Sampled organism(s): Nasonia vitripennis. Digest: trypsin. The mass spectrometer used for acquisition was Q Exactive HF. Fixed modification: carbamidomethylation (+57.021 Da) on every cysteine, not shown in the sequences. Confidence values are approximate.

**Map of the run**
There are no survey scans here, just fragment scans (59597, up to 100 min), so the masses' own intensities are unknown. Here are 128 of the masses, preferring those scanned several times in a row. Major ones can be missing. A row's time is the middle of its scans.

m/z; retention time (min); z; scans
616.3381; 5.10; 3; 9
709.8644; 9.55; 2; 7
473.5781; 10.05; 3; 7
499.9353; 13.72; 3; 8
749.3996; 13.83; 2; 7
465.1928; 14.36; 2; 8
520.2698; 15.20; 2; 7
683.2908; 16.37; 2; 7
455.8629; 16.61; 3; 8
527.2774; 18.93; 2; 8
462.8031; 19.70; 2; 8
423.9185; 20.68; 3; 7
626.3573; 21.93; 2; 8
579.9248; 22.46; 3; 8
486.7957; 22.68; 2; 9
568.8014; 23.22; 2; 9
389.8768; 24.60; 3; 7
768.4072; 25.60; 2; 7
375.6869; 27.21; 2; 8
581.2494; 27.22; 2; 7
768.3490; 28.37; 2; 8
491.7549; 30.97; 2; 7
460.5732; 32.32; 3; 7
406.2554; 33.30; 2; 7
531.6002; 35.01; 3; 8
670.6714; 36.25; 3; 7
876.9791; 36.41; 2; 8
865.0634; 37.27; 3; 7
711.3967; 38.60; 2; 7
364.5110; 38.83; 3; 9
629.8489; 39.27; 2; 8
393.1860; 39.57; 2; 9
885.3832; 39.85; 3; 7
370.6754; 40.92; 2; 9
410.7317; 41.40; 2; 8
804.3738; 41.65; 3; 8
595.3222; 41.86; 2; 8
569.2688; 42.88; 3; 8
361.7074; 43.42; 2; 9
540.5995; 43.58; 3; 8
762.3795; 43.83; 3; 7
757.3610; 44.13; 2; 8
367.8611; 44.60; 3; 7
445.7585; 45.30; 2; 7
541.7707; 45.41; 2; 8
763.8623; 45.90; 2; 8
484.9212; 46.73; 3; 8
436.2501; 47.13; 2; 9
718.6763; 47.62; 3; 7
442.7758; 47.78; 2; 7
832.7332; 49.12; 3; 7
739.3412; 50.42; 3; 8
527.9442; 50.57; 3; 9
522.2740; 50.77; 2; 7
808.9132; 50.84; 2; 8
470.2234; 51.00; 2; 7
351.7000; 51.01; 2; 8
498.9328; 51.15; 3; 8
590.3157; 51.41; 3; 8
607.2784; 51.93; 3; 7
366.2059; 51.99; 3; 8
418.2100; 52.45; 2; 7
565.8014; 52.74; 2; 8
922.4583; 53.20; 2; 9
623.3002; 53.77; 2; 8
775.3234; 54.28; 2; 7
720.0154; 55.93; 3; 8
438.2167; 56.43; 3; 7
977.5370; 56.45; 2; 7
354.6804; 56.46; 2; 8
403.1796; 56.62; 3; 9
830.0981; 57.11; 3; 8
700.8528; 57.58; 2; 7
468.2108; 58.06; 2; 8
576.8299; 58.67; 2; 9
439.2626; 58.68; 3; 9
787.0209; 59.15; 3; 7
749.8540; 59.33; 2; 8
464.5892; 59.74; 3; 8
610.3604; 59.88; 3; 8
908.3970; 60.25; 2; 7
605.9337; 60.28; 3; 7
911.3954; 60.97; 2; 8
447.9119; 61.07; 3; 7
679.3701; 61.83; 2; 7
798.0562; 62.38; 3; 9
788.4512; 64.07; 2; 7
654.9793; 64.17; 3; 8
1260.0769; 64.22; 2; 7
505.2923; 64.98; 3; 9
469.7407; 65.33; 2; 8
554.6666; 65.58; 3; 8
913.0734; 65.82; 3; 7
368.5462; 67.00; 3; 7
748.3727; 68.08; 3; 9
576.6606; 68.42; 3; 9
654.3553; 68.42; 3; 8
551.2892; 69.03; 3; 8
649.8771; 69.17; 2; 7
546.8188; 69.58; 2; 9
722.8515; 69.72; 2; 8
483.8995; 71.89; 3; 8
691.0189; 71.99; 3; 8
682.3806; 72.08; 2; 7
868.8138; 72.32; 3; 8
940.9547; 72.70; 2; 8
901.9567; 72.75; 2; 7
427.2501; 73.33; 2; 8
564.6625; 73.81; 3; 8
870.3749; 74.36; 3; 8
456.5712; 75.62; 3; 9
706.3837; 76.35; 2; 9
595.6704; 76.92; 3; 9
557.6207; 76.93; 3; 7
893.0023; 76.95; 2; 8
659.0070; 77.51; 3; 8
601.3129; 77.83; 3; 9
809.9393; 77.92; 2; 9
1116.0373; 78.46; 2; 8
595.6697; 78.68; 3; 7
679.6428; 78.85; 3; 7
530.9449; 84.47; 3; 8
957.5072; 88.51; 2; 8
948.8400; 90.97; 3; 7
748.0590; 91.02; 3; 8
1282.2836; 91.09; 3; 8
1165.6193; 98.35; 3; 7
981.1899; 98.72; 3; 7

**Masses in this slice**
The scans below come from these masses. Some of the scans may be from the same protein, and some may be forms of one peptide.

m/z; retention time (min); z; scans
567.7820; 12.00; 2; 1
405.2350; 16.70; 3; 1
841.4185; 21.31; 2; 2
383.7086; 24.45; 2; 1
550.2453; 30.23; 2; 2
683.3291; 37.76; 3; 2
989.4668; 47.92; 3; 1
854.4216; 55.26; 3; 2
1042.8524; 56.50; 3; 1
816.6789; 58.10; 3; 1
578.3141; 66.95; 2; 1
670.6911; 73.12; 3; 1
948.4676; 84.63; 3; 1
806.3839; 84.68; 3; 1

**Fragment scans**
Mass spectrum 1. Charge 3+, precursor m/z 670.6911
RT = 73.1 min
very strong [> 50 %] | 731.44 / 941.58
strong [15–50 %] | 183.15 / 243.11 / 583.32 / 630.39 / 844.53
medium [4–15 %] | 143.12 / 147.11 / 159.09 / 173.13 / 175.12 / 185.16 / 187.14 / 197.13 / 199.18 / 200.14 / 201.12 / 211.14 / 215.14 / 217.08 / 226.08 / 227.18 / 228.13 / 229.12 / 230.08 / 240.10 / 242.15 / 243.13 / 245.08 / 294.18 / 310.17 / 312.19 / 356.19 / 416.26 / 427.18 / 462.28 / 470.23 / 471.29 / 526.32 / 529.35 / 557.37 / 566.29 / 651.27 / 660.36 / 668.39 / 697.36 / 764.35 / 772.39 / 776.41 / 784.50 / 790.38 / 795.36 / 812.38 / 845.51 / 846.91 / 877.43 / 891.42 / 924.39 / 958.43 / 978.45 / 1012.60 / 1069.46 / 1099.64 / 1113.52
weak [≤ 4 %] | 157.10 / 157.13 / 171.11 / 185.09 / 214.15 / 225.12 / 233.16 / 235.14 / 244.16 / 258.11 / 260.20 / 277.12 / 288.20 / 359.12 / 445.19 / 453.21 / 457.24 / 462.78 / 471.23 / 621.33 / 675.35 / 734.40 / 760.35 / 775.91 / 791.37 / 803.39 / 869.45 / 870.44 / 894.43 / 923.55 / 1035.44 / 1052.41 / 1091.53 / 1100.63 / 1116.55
Call: NQLNLNDEQPLTTIQIR [0.99]
Protein: NSFL1 cofactor p47 (100116785, A0A7M7G2F7)
Peak assignments:
175.12 y_1+
183.15 internal-PL-CO
187.14 internal-LT-CO
197.13 internal-LT-H2O
200.14 internal-LN-CO
211.14 internal-PL
214.15 internal-QL-CO
215.14 internal-LT
217.08 internal-DE-CO
226.08 b_2-NH3+
228.13 internal-LN
230.08 internal-ND
240.10 internal-EQ-H2O
242.15 internal-QL
243.11 b_2+
245.08 internal-DE
258.11 internal-EQ
288.20 y_2+
294.18 internal-PLT-H2O
312.19 internal-PLT
356.19 b_3+
359.12 internal-NDE
416.26 y_3+
453.21 b_4-NH3+
462.28 y_8-H2O++
462.78 y_8-NH3++
470.23 b_4+
471.29 y_8++
526.32 y_9-H2O++
529.35 y_4+
566.29 b_5-NH3+
583.32 b_5+
630.39 y_5+
697.36 b_6+
731.44 y_6+
795.36 b_7-NH3+
812.38 b_7+
844.53 y_7+
923.55 y_8-H2O+
924.39 b_8-NH3+
941.58 y_8+

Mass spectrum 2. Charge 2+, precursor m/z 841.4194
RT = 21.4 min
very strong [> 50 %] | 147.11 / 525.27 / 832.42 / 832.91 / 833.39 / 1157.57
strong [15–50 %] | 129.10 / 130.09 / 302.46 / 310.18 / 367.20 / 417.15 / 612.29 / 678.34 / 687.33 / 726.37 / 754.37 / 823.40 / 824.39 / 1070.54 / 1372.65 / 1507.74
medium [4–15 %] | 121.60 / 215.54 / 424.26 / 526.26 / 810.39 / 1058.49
Call: GSSHSRPTTFVGTGYK [0.90]
Protein: NSFL1 cofactor p47 (100116785, A0A7M7G2F7)
Peak assignments:
129.10 y_1-H2O+
130.09 y_1-NH3+
147.11 y_1+
310.18 y_2+
367.20 y_3+
525.27 y_5+
612.29 b_6+
754.37 y_7-NH3+
810.39 b_8+
832.42 p-H2O++
832.91 p-NH3++
1058.49 b_10+
1070.54 y_10+
1157.57 b_11+
1372.65 b_14+

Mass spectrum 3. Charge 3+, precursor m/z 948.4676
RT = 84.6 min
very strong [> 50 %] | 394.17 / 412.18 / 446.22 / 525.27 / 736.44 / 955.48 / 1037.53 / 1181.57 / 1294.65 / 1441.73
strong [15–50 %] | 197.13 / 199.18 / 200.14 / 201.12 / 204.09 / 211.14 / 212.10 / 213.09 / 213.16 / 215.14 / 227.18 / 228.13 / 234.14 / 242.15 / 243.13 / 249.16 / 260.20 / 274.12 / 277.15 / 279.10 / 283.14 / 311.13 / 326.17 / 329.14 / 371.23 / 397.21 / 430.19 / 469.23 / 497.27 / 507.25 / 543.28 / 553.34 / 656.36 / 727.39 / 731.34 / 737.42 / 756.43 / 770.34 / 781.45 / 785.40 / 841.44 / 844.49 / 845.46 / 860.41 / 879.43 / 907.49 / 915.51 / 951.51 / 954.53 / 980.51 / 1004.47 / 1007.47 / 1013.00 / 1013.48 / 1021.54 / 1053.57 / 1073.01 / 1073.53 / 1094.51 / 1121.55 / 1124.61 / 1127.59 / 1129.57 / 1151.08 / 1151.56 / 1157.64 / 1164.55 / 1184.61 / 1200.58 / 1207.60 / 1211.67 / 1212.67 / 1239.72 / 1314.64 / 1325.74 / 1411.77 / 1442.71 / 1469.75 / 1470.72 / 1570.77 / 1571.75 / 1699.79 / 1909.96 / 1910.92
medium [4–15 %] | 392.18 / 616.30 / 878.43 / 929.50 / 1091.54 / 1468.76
Call: EAQTILYDPLEEFICNGNPHEILK [0.99]
Protein: E3 ubiquitin-protein ligase (A0A7M7LRT0)
Peak assignments:
260.20 y_2+
311.13 b_3-H2O+
326.17 internal-DPL
329.14 b_3+
392.18 internal-LYD
412.18 b_4-H2O+
430.19 b_4+
469.23 internal-PLEE
525.27 b_5-H2O+
543.28 b_5+
616.30 internal-PLEEF
656.36 b_6+
736.44 y_6+
907.49 y_8+
955.48 y_16++
1004.47 y_17-NH3++
1013.00 y_17++
1013.48 b_9-H2O+
1021.54 y_9+
1094.51 y_18++
1151.08 y_19++
1164.55 y_10-NH3+
1181.57 y_10+
1207.60 y_20++
1294.65 y_11+
1441.73 y_12+
1570.77 y_13+
1699.79 y_14+
1909.96 y_16+

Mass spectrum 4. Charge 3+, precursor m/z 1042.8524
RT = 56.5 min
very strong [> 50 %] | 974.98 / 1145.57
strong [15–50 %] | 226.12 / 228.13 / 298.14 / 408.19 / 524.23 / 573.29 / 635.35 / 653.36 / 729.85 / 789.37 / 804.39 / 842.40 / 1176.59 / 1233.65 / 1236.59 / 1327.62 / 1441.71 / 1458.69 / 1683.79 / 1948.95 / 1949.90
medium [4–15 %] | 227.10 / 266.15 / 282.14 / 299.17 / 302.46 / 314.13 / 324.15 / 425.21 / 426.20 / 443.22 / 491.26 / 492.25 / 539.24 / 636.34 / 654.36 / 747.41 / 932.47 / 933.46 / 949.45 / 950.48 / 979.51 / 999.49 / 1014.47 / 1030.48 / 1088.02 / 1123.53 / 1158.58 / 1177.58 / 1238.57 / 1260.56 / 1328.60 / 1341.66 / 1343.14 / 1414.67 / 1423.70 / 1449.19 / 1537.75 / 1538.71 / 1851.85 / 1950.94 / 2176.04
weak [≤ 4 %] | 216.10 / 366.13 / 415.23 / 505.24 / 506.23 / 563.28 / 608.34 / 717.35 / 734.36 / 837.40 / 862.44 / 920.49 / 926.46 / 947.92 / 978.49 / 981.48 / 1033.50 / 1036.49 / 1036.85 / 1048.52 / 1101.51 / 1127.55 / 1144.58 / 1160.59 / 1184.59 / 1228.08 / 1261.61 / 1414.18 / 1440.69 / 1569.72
Call: QVAGSPIPEAPEPPAPQPTDPGEDTEKLEK picked at isotope +2 [0.90]
Protein: E3 ubiquitin-protein ligase (A0A7M7LRT0)
Peak assignments:
216.10 internal-AGS
226.12 internal-PQ
227.10 internal-PE
228.13 b_2+
266.15 internal-PPA
282.14 b_3-NH3+
298.14 internal-PEA
299.17 b_3+
314.13 internal-PTD
324.15 internal-PEP
415.23 a_5+
425.21 b_5-H2O+
426.20 b_5-NH3+
443.22 b_5+
491.26 internal-PPAPQ
524.23 internal-PEAPE
539.24 internal-PQPTD
573.29 y_10++
635.35 b_7-H2O+
636.34 b_7-NH3+
653.36 b_7+
729.85 y_13++
747.41 y_6+
842.40 y_15++
862.44 y_7+
926.46 y_17++
932.47 b_10-H2O+
933.46 b_10-NH3+
950.48 b_10+
974.98 y_18++
999.49 y_29+++
1030.48 y_19-H2O++
1036.49 p-NH3+++
1048.52 y_9+
1088.02 y_20++
1123.53 y_21++
1127.55 y_10-H2O+
1145.57 y_10+
1158.58 b_12-H2O+
1176.59 b_12+
1228.08 y_23-NH3++
1236.59 y_23++
1341.66 y_25++
1423.70 b_15-H2O+
1440.69 y_13-H2O+
1441.71 b_15+
1449.19 y_28++
1458.69 y_13+
1569.72 y_14-NH3+
1683.79 y_15+
1948.95 y_18+

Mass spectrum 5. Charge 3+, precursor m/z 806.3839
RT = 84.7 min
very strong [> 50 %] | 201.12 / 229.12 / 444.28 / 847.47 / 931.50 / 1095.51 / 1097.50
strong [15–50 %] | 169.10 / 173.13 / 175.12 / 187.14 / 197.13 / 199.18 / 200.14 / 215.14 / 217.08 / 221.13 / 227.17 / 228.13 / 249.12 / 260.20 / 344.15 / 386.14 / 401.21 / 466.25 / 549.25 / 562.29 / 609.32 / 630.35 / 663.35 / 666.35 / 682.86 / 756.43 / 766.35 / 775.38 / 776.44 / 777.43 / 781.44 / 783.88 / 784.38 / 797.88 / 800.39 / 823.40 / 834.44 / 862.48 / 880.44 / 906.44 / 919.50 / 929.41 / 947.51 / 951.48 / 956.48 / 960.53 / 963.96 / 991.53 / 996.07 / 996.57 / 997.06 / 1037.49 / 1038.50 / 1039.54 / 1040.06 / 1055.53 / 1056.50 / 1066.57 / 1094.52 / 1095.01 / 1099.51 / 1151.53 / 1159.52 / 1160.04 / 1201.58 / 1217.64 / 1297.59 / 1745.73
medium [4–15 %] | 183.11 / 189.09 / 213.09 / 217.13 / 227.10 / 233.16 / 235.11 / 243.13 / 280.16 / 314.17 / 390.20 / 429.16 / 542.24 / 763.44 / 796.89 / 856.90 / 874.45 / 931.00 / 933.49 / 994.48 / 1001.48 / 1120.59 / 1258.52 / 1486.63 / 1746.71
Call: no confident match

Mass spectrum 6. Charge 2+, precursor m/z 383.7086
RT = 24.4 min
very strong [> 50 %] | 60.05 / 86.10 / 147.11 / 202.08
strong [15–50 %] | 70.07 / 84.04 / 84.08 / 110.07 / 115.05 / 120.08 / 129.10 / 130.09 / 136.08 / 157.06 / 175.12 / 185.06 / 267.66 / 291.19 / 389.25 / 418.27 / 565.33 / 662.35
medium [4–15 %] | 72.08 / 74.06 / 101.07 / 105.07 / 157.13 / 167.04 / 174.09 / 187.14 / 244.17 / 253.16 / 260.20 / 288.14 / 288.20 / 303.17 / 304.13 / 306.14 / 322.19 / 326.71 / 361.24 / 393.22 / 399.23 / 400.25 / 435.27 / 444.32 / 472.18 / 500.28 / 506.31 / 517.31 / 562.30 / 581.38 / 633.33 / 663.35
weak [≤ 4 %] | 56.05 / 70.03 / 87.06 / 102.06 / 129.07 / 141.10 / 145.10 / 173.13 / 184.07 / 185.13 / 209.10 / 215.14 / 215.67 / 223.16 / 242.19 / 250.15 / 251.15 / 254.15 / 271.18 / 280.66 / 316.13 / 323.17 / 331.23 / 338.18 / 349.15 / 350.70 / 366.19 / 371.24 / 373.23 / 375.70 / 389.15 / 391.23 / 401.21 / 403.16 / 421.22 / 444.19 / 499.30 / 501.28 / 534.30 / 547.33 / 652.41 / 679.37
Call: SNFGTIK [0.99]
Protein: NSFL1 cofactor p47 (100116785, A0A7M7G2F7)
Peak assignments:
60.05 a_1+
74.06 Imm-T
84.08 Imm-K-NH3
86.10 Imm-L/I
87.06 Imm-N
120.08 Imm-F
129.10 y_1-H2O+
130.09 y_1-NH3+
147.11 y_1+
174.09 a_2+
184.07 b_2-H2O+
185.06 b_2-NH3+
187.14 internal-TI-CO
202.08 b_2+
215.14 internal-TI
242.19 y_2-H2O+
260.20 y_2+
288.14 internal-FGT-H2O
306.14 internal-FGT
349.15 b_3+
361.24 y_3+
389.15 b_4-NH3+
400.25 y_4-H2O+
418.27 y_4+
547.33 y_5-H2O+
565.33 y_5+
662.35 y_6-NH3+
Likely co-fragmented peptide: LREYAQTLR (3+), giving y_1+ 175.12, y_2+ 288.20, y_3+ 389.25, b_3+ 399.23, y_4+ 517.31, b_4+ 562.30, b_5+ 633.33

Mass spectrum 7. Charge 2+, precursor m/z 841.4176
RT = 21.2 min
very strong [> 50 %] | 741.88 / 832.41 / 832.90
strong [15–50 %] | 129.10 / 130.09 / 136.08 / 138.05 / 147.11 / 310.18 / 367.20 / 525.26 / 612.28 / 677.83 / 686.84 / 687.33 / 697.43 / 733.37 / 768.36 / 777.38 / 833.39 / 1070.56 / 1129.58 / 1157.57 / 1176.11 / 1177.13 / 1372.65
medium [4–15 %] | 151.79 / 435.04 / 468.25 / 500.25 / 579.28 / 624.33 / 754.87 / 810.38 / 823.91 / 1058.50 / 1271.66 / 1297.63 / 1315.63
Same precursor as scan 2 and at about the same time. Shared peaks include scan 2's b_10+, b_11+, b_14+, y_1+, y_2+, y_3+, y_5+ and y_10+.
Call: GSSHSRPTTFVGTGYK [0.99]
Protein: NSFL1 cofactor p47 (100116785, A0A7M7G2F7)
Peak assignments:
129.10 y_1-H2O+
130.09 y_1-NH3+
136.08 Imm-Y
147.11 y_1+
310.18 y_2+
367.20 y_3+
468.25 y_4+
525.26 y_5+
579.28 b_11++
612.28 b_6+
624.33 y_6+
677.83 b_14-H2O++
686.84 b_14++
768.36 b_15++
810.38 b_8+
832.41 p-H2O++
832.90 p-NH3++
1058.50 b_10+
1070.56 y_10+
1129.58 a_11+
1157.57 b_11+
1297.63 b_13-H2O+
1315.63 b_13+
1372.65 b_14+

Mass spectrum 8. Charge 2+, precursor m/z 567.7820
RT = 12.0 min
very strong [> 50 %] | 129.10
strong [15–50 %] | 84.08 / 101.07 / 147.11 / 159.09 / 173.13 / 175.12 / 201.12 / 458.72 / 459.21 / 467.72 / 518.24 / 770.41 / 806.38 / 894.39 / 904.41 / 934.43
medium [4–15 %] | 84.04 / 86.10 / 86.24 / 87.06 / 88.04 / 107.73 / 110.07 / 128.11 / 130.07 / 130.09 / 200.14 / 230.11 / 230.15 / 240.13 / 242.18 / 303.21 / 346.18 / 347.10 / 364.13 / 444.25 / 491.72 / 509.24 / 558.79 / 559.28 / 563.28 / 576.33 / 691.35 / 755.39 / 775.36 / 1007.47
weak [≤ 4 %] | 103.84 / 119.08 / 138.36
Call: VTQDDCLKR [0.99]
Protein: E3 ubiquitin-protein ligase (A0A7M7LRT0)
Peak assignments:
84.04 Imm-Q-NH3
84.08 Imm-K-NH3
86.10 Imm-L/I
88.04 Imm-D
101.07 Imm-Q
173.13 a_2+
175.12 y_1+
201.12 b_2+
230.11 internal-TQ
242.18 internal-LK
303.21 y_2+
346.18 y_5++
458.72 y_7-H2O++
459.21 y_7-NH3++
467.72 y_7++
509.24 y_8-H2O++
518.24 y_8++
576.33 y_4+
691.35 y_5+
806.38 y_6+
934.43 y_7+

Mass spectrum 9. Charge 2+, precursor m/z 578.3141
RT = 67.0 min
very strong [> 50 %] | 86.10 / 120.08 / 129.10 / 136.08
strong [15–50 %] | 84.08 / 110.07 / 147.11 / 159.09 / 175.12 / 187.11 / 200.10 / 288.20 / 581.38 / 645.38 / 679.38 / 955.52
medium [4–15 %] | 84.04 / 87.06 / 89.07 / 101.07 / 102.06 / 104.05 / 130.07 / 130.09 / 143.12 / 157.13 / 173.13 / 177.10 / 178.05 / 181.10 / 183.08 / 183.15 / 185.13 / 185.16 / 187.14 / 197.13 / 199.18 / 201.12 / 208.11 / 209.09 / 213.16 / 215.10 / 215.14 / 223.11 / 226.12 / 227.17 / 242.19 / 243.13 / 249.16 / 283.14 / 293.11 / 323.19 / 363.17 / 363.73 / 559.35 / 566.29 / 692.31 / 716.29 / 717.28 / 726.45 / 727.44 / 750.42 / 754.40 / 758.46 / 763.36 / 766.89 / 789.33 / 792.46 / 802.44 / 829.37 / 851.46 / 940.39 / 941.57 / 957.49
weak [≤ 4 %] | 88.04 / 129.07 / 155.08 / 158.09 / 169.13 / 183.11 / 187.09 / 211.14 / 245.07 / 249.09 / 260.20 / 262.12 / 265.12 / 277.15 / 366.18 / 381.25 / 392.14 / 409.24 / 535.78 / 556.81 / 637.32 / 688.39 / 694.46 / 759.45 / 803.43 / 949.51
Call: AQYILYDLR picked at isotope +1 [0.99]
Protein: E3 ubiquitin-protein ligase (A0A7M7LRT0)
Peak assignments:
84.04 Imm-Q-NH3
86.10 Imm-L/I
88.04 Imm-D
101.07 Imm-Q
136.08 Imm-Y
158.09 y_1-NH3+
175.12 y_1+
183.08 b_2-NH3+
200.10 b_2+
288.20 y_2+
363.17 b_3+
566.29 y_4+
679.38 y_5+
792.46 y_6+
955.52 y_7+

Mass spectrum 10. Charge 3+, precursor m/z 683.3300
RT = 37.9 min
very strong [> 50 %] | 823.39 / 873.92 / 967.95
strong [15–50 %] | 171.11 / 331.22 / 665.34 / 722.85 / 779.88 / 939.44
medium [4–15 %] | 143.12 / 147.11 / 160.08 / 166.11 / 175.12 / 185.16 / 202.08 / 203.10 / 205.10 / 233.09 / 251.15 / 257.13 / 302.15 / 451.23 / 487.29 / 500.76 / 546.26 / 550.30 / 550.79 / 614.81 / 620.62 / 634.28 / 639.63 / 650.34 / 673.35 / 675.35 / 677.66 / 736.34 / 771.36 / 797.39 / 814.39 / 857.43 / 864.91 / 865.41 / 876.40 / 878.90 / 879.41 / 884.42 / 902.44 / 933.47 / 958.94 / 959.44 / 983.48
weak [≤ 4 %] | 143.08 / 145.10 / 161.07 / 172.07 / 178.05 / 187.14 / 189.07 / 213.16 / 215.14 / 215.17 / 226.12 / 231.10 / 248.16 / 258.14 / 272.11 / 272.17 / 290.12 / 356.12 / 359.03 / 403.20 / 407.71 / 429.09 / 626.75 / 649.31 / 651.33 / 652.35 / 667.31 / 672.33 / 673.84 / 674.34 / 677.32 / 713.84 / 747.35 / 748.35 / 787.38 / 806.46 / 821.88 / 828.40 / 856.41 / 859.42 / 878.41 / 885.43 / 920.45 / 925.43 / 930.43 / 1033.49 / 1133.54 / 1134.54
Call: LGMTSNDTEVVSPSPSDRR [0.99]
Protein: NSFL1 cofactor p47 (100116785, A0A7M7G2F7)
Peak assignments:
143.12 a_2+
161.07 internal-GM-CO
166.11 y_2++
171.11 b_2+
175.12 y_1+
189.07 internal-GM
202.08 internal-SN
203.10 internal-TE-CO
205.10 internal-MT-CO
231.10 internal-TE
233.09 internal-MT
272.11 internal-GMT-H2O
290.12 internal-GMT
302.15 b_3+
331.22 y_2+
403.20 b_4+
407.71 y_7++
451.23 y_8++
500.76 y_9++
550.30 y_10++
614.81 y_11++
665.34 y_12++
677.32 p-H2O+++
677.66 p-NH3+++
722.85 y_13++
771.36 y_14-NH3++
779.88 y_14++
797.39 y_7-NH3+
814.39 y_15-H2O++
823.39 y_15++
864.91 y_16-H2O++
865.41 y_16-NH3++
873.92 y_16++
884.42 y_8-NH3+
930.43 y_17-H2O++
939.44 y_17++
958.94 y_18-H2O++
959.44 y_18-NH3++
967.95 y_18++
983.48 y_9-NH3+

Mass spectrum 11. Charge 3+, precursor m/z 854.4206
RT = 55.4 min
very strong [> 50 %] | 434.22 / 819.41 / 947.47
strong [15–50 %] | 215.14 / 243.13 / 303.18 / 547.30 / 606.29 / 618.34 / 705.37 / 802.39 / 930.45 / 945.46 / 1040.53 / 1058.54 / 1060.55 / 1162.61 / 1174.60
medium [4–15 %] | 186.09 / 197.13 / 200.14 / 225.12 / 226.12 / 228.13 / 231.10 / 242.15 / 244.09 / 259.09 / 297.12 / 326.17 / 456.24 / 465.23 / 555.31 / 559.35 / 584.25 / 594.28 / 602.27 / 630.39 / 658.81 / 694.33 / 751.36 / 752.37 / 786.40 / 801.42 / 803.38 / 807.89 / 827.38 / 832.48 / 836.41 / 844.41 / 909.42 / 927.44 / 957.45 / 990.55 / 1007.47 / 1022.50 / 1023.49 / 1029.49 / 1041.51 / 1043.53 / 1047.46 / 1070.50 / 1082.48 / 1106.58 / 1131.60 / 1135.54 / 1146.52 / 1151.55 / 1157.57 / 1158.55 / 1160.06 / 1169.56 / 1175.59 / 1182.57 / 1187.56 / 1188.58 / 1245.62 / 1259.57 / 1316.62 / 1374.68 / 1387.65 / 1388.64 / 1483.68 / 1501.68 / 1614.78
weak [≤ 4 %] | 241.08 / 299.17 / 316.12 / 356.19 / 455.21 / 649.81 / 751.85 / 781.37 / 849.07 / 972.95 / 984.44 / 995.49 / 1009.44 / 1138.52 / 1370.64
Call: ELTEENKTIEEANLQNSAIMQR [0.99]
Protein: NSFL1 cofactor p47 (100116785, A0A7M7G2F7)
Peak assignments:
186.09 internal-AN
200.14 internal-NL-CO
215.14 a_2+
225.12 b_2-H2O+
228.13 internal-NL
231.10 internal-TE
241.08 internal-EE-H2O
242.15 internal-LQ
243.13 b_2+
244.09 internal-EN
259.09 internal-EE
299.17 internal-ANL
303.18 y_2+
326.17 b_3-H2O+
356.19 internal-NLQ
434.22 y_3+
455.21 b_4-H2O+
465.23 y_8-H2O++
547.30 y_4+
584.25 b_5-H2O+
594.28 b_10++
602.27 b_5+
618.34 y_5+
649.81 b_11-H2O++
658.81 b_11++
694.33 b_12++
705.37 y_6+
751.36 b_13++
752.37 y_13++
801.42 y_7-H2O+
802.39 y_7-NH3+
807.89 b_14++
819.41 y_7+
827.38 b_7-NH3+
844.41 b_7+
927.44 b_8-H2O+
930.45 y_8-NH3+
945.46 b_8+
947.47 y_8+
1040.53 b_9-H2O+
1041.51 b_9-NH3+
1043.53 y_9-NH3+
1058.54 b_9+
1060.55 y_9+
1151.55 y_20-NH3++
1157.57 y_10-NH3+
1160.06 y_20++
1169.56 b_10-H2O+
1174.60 y_10+
1187.56 b_10+
1245.62 y_11+
1316.62 b_11+
1370.64 b_12-NH3+
1374.68 y_12+
1387.65 b_12+
1483.68 b_13-H2O+
1501.68 b_13+
1614.78 b_14+

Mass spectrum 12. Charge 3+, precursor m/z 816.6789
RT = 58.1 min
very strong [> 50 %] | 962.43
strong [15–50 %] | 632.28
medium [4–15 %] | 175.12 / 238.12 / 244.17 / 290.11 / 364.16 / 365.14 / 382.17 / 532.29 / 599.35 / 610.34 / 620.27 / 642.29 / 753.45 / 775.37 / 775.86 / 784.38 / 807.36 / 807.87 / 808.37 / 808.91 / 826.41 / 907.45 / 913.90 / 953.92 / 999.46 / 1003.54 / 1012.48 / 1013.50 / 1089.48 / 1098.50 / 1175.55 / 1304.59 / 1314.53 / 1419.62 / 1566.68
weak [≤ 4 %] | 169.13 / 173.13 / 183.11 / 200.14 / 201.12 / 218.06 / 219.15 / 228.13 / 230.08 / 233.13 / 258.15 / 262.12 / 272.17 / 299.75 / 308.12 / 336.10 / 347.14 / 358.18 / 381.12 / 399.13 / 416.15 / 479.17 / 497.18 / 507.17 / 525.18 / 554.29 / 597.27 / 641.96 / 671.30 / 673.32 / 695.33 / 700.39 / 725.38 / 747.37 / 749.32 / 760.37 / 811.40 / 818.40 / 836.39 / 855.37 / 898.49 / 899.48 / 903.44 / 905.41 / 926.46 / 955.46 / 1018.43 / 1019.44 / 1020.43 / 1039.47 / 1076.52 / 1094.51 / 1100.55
Call: GSYGCPPYFDEYGETDQGLHR [0.99]
Protein: E3 ubiquitin-protein ligase (A0A7M7LRT0)
Peak assignments:
175.12 y_1+
218.06 internal-GC
233.13 y_4-NH3++
290.11 b_3-H2O+
308.12 b_3+
347.14 b_4-H2O+
358.18 internal-PPY
365.14 b_4+
381.12 internal-YGC
497.18 a_5+
507.17 b_5-H2O+
525.18 b_5+
610.34 y_5+
620.27 internal-PPYFD
725.38 y_6+
826.41 y_7+
913.90 y_15++
953.92 y_16-NH3++
955.46 y_8+
962.43 y_16++
1012.48 y_9+
1175.55 y_10+
1304.59 y_11+
1419.62 y_12+
1566.68 y_13+

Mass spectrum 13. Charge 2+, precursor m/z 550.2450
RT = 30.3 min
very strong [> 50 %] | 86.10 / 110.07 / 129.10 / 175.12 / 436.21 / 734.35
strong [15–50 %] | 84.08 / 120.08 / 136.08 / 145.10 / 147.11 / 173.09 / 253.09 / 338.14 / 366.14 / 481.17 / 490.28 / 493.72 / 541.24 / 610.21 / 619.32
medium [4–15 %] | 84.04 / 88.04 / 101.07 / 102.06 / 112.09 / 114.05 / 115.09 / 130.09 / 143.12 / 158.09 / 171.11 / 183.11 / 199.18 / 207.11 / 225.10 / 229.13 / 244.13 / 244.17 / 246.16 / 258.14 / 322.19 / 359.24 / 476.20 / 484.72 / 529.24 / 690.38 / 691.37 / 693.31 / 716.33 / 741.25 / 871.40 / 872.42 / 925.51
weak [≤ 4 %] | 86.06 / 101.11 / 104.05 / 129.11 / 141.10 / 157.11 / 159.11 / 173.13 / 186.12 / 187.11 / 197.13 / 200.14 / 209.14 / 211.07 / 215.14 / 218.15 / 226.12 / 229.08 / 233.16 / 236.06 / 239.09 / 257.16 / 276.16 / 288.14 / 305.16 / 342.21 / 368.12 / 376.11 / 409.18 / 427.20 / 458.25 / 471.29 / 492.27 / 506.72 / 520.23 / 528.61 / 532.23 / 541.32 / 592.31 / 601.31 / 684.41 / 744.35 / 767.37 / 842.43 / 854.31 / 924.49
Call: [Acetyl]-ADHDEMIAR [0.99]
Protein: NSFL1 cofactor p47 (100116785, A0A7M7G2F7)
Peak assignments:
84.04 Imm-E-H2O
86.06 a_1+
86.10 Imm-L/I
88.04 Imm-D
102.06 Imm-E
104.05 Imm-M
110.07 Imm-H
112.09 Imm-R-NH3
114.05 b_1+
129.11 Imm-R
157.11 y_1-H2O+
158.09 y_1-NH3+
175.12 y_1+
211.07 b_2-H2O+
225.10 internal-DH-CO
229.08 b_2+
229.13 y_2-NH3+
246.16 y_2+
253.09 internal-DH
338.14 a_3+
342.21 y_3-NH3+
359.24 y_3+
366.14 b_3+
368.12 internal-DHD
376.11 internal-DEM
427.20 y_7-H2O++
436.21 y_7++
481.17 b_4+
484.72 y_8-H2O++
490.28 y_4+
493.72 y_8++
541.24 p-H2O++
601.31 y_5-H2O+
610.21 b_5+
619.32 y_5+
734.35 y_6+
741.25 b_6+
871.40 y_7+

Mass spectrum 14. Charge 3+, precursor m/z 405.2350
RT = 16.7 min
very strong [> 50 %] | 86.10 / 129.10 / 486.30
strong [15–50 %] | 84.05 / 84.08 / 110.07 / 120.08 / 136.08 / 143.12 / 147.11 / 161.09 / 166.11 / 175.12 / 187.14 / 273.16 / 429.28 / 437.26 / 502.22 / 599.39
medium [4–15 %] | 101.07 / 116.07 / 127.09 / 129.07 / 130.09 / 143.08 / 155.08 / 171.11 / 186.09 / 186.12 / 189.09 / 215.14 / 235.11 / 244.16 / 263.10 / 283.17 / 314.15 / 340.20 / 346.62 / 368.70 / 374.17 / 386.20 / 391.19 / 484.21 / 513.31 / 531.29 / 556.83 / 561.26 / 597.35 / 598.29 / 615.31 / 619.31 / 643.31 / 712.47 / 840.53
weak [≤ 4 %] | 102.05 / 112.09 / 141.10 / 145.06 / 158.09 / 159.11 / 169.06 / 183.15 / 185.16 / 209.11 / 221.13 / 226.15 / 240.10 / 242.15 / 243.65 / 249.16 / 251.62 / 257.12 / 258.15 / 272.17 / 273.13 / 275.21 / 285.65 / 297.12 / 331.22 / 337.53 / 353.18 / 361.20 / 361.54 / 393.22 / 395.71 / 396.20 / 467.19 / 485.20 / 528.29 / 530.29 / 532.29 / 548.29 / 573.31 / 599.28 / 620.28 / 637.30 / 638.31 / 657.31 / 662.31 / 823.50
Call: TSGQQILGPGKK [0.99]
Protein: NSFL1 cofactor p47 (100116785, A0A7M7G2F7)
Peak assignments:
84.05 Imm-Q-NH3
84.08 Imm-K-NH3
86.10 Imm-L/I
101.07 Imm-Q
129.10 y_1-H2O+
130.09 y_1-NH3+
147.11 y_1+
161.09 a_2+
189.09 b_2+
215.14 y_4++
243.65 y_5++
275.21 y_2+
283.17 internal-PGK
314.15 internal-GQQ
340.20 internal-GPGK
374.17 b_4+
429.28 y_4+
484.21 b_5-H2O+
485.20 b_5-NH3+
486.30 y_5+
502.22 b_5+
513.31 y_10++
556.83 y_11++
599.39 y_6+
615.31 b_6+
712.47 y_7+
823.50 y_8-NH3+
840.53 y_8+

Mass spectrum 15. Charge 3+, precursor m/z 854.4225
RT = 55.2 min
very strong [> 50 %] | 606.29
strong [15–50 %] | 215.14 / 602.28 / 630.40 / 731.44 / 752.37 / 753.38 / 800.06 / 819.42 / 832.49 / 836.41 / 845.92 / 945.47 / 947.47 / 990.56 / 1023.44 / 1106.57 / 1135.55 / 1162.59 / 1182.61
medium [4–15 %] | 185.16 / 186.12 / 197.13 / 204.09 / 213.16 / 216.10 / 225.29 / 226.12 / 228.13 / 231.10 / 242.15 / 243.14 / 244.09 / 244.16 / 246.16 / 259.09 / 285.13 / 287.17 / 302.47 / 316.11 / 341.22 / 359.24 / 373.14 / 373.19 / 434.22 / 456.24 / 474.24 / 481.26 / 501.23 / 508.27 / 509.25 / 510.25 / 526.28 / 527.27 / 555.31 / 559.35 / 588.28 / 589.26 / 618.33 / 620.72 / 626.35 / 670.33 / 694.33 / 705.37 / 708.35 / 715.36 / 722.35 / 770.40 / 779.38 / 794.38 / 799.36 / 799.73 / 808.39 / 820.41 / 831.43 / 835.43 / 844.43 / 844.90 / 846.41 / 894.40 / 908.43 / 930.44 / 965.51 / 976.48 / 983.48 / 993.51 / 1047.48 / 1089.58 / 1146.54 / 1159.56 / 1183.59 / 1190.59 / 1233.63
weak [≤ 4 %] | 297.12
Same precursor as scan 11 and at about the same time. The peaks in common include that scan's b_8+, b_12++, y_3+, y_5+, y_6+, y_7+, y_8+ and y_13++.
Call: ELTEENKTIEEANLQNSAIMQR [0.90]
Protein: NSFL1 cofactor p47 (100116785, A0A7M7G2F7)
Peak assignments:
215.14 a_2+
243.14 b_2+
434.22 y_3+
474.24 y_8++
602.28 b_5+
618.33 y_5+
694.33 b_12++
705.37 y_6+
752.37 y_13++
819.42 y_7+
930.44 y_8-NH3+
945.47 b_8+
947.47 y_8+

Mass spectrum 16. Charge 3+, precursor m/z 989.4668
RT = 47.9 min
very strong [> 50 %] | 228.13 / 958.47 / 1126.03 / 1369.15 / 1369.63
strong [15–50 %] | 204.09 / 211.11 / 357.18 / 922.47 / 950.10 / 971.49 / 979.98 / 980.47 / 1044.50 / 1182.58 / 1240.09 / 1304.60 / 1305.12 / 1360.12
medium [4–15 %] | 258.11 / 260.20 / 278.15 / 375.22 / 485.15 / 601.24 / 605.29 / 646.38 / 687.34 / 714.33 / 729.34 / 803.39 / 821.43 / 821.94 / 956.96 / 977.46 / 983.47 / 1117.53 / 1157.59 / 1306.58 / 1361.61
Call: VQEEDIYEDSDNLTRPKEPTPTEMK picked at isotope +2 [0.99]
Protein: NSFL1 cofactor p47 (100116785, A0A7M7G2F7)
Peak assignments:
211.11 b_2-NH3+
228.13 b_2+
258.11 internal-QE
278.15 y_2+
357.18 b_3+
601.24 b_5+
605.29 y_5+
714.33 b_6+
803.39 y_7+
821.43 y_14++
821.94 y_14++ isotope
922.47 y_16++
979.98 y_17++
1044.50 y_18++
1117.53 y_19-NH3++
1126.03 y_19++
1157.59 y_10+
1182.58 y_20++
1240.09 y_21++
1304.60 y_22++
1360.12 y_23-H2O++
1369.15 y_23++

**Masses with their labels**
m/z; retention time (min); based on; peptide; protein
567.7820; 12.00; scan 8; VTQDDCLKR; E3 ubiquitin-protein ligase (A0A7M7LRT0)
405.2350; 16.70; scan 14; TSGQQILGPGKK; NSFL1 cofactor p47 (A0A7M7G2F7)
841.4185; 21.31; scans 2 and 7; GSSHSRPTTFVGTGYK; NSFL1 cofactor p47 (A0A7M7G2F7)
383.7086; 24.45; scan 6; SNFGTIK; NSFL1 cofactor p47 (A0A7M7G2F7)
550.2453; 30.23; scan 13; [Acetyl]-ADHDEMIAR; NSFL1 cofactor p47 (A0A7M7G2F7)
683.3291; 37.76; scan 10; LGMTSNDTEVVSPSPSDRR; NSFL1 cofactor p47 (A0A7M7G2F7)
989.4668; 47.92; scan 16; VQEEDIYEDSDNLTRPKEPTPTEMK picked at isotope +2; NSFL1 cofactor p47 (A0A7M7G2F7)
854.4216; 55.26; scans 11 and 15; ELTEENKTIEEANLQNSAIMQR; NSFL1 cofactor p47 (A0A7M7G2F7)
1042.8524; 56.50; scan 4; QVAGSPIPEAPEPPAPQPTDPGEDTEKLEK picked at isotope +2; E3 ubiquitin-protein ligase (A0A7M7LRT0)
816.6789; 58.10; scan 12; GSYGCPPYFDEYGETDQGLHR; E3 ubiquitin-protein ligase (A0A7M7LRT0)
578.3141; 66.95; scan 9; AQYILYDLR picked at isotope +1; E3 ubiquitin-protein ligase (A0A7M7LRT0)
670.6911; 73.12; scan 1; NQLNLNDEQPLTTIQIR; NSFL1 cofactor p47 (A0A7M7G2F7)
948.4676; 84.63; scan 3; EAQTILYDPLEEFICNGNPHEILK; E3 ubiquitin-protein ligase (A0A7M7LRT0)
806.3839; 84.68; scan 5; not assigned; -

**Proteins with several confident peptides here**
- Scans 1, 2, 6, 7, 10, 11, 13, 14, 15 and 16: 8 peptides of NSFL1 cofactor p47 (100116785, A0A7M7G2F7). These scans cover residues 2-10, 59-83, 93-99, 123-134, 156-190, 302-318 and 364-385 of its 387 residues.
- Scans 3, 4, 8, 9 and 12: 5 peptides of E3 ubiquitin-protein ligase (A0A7M7LRT0). These scans cover residues 79-102, 493-501, 785-793, 998-1027 and 1751-1771 of its 1815 residues.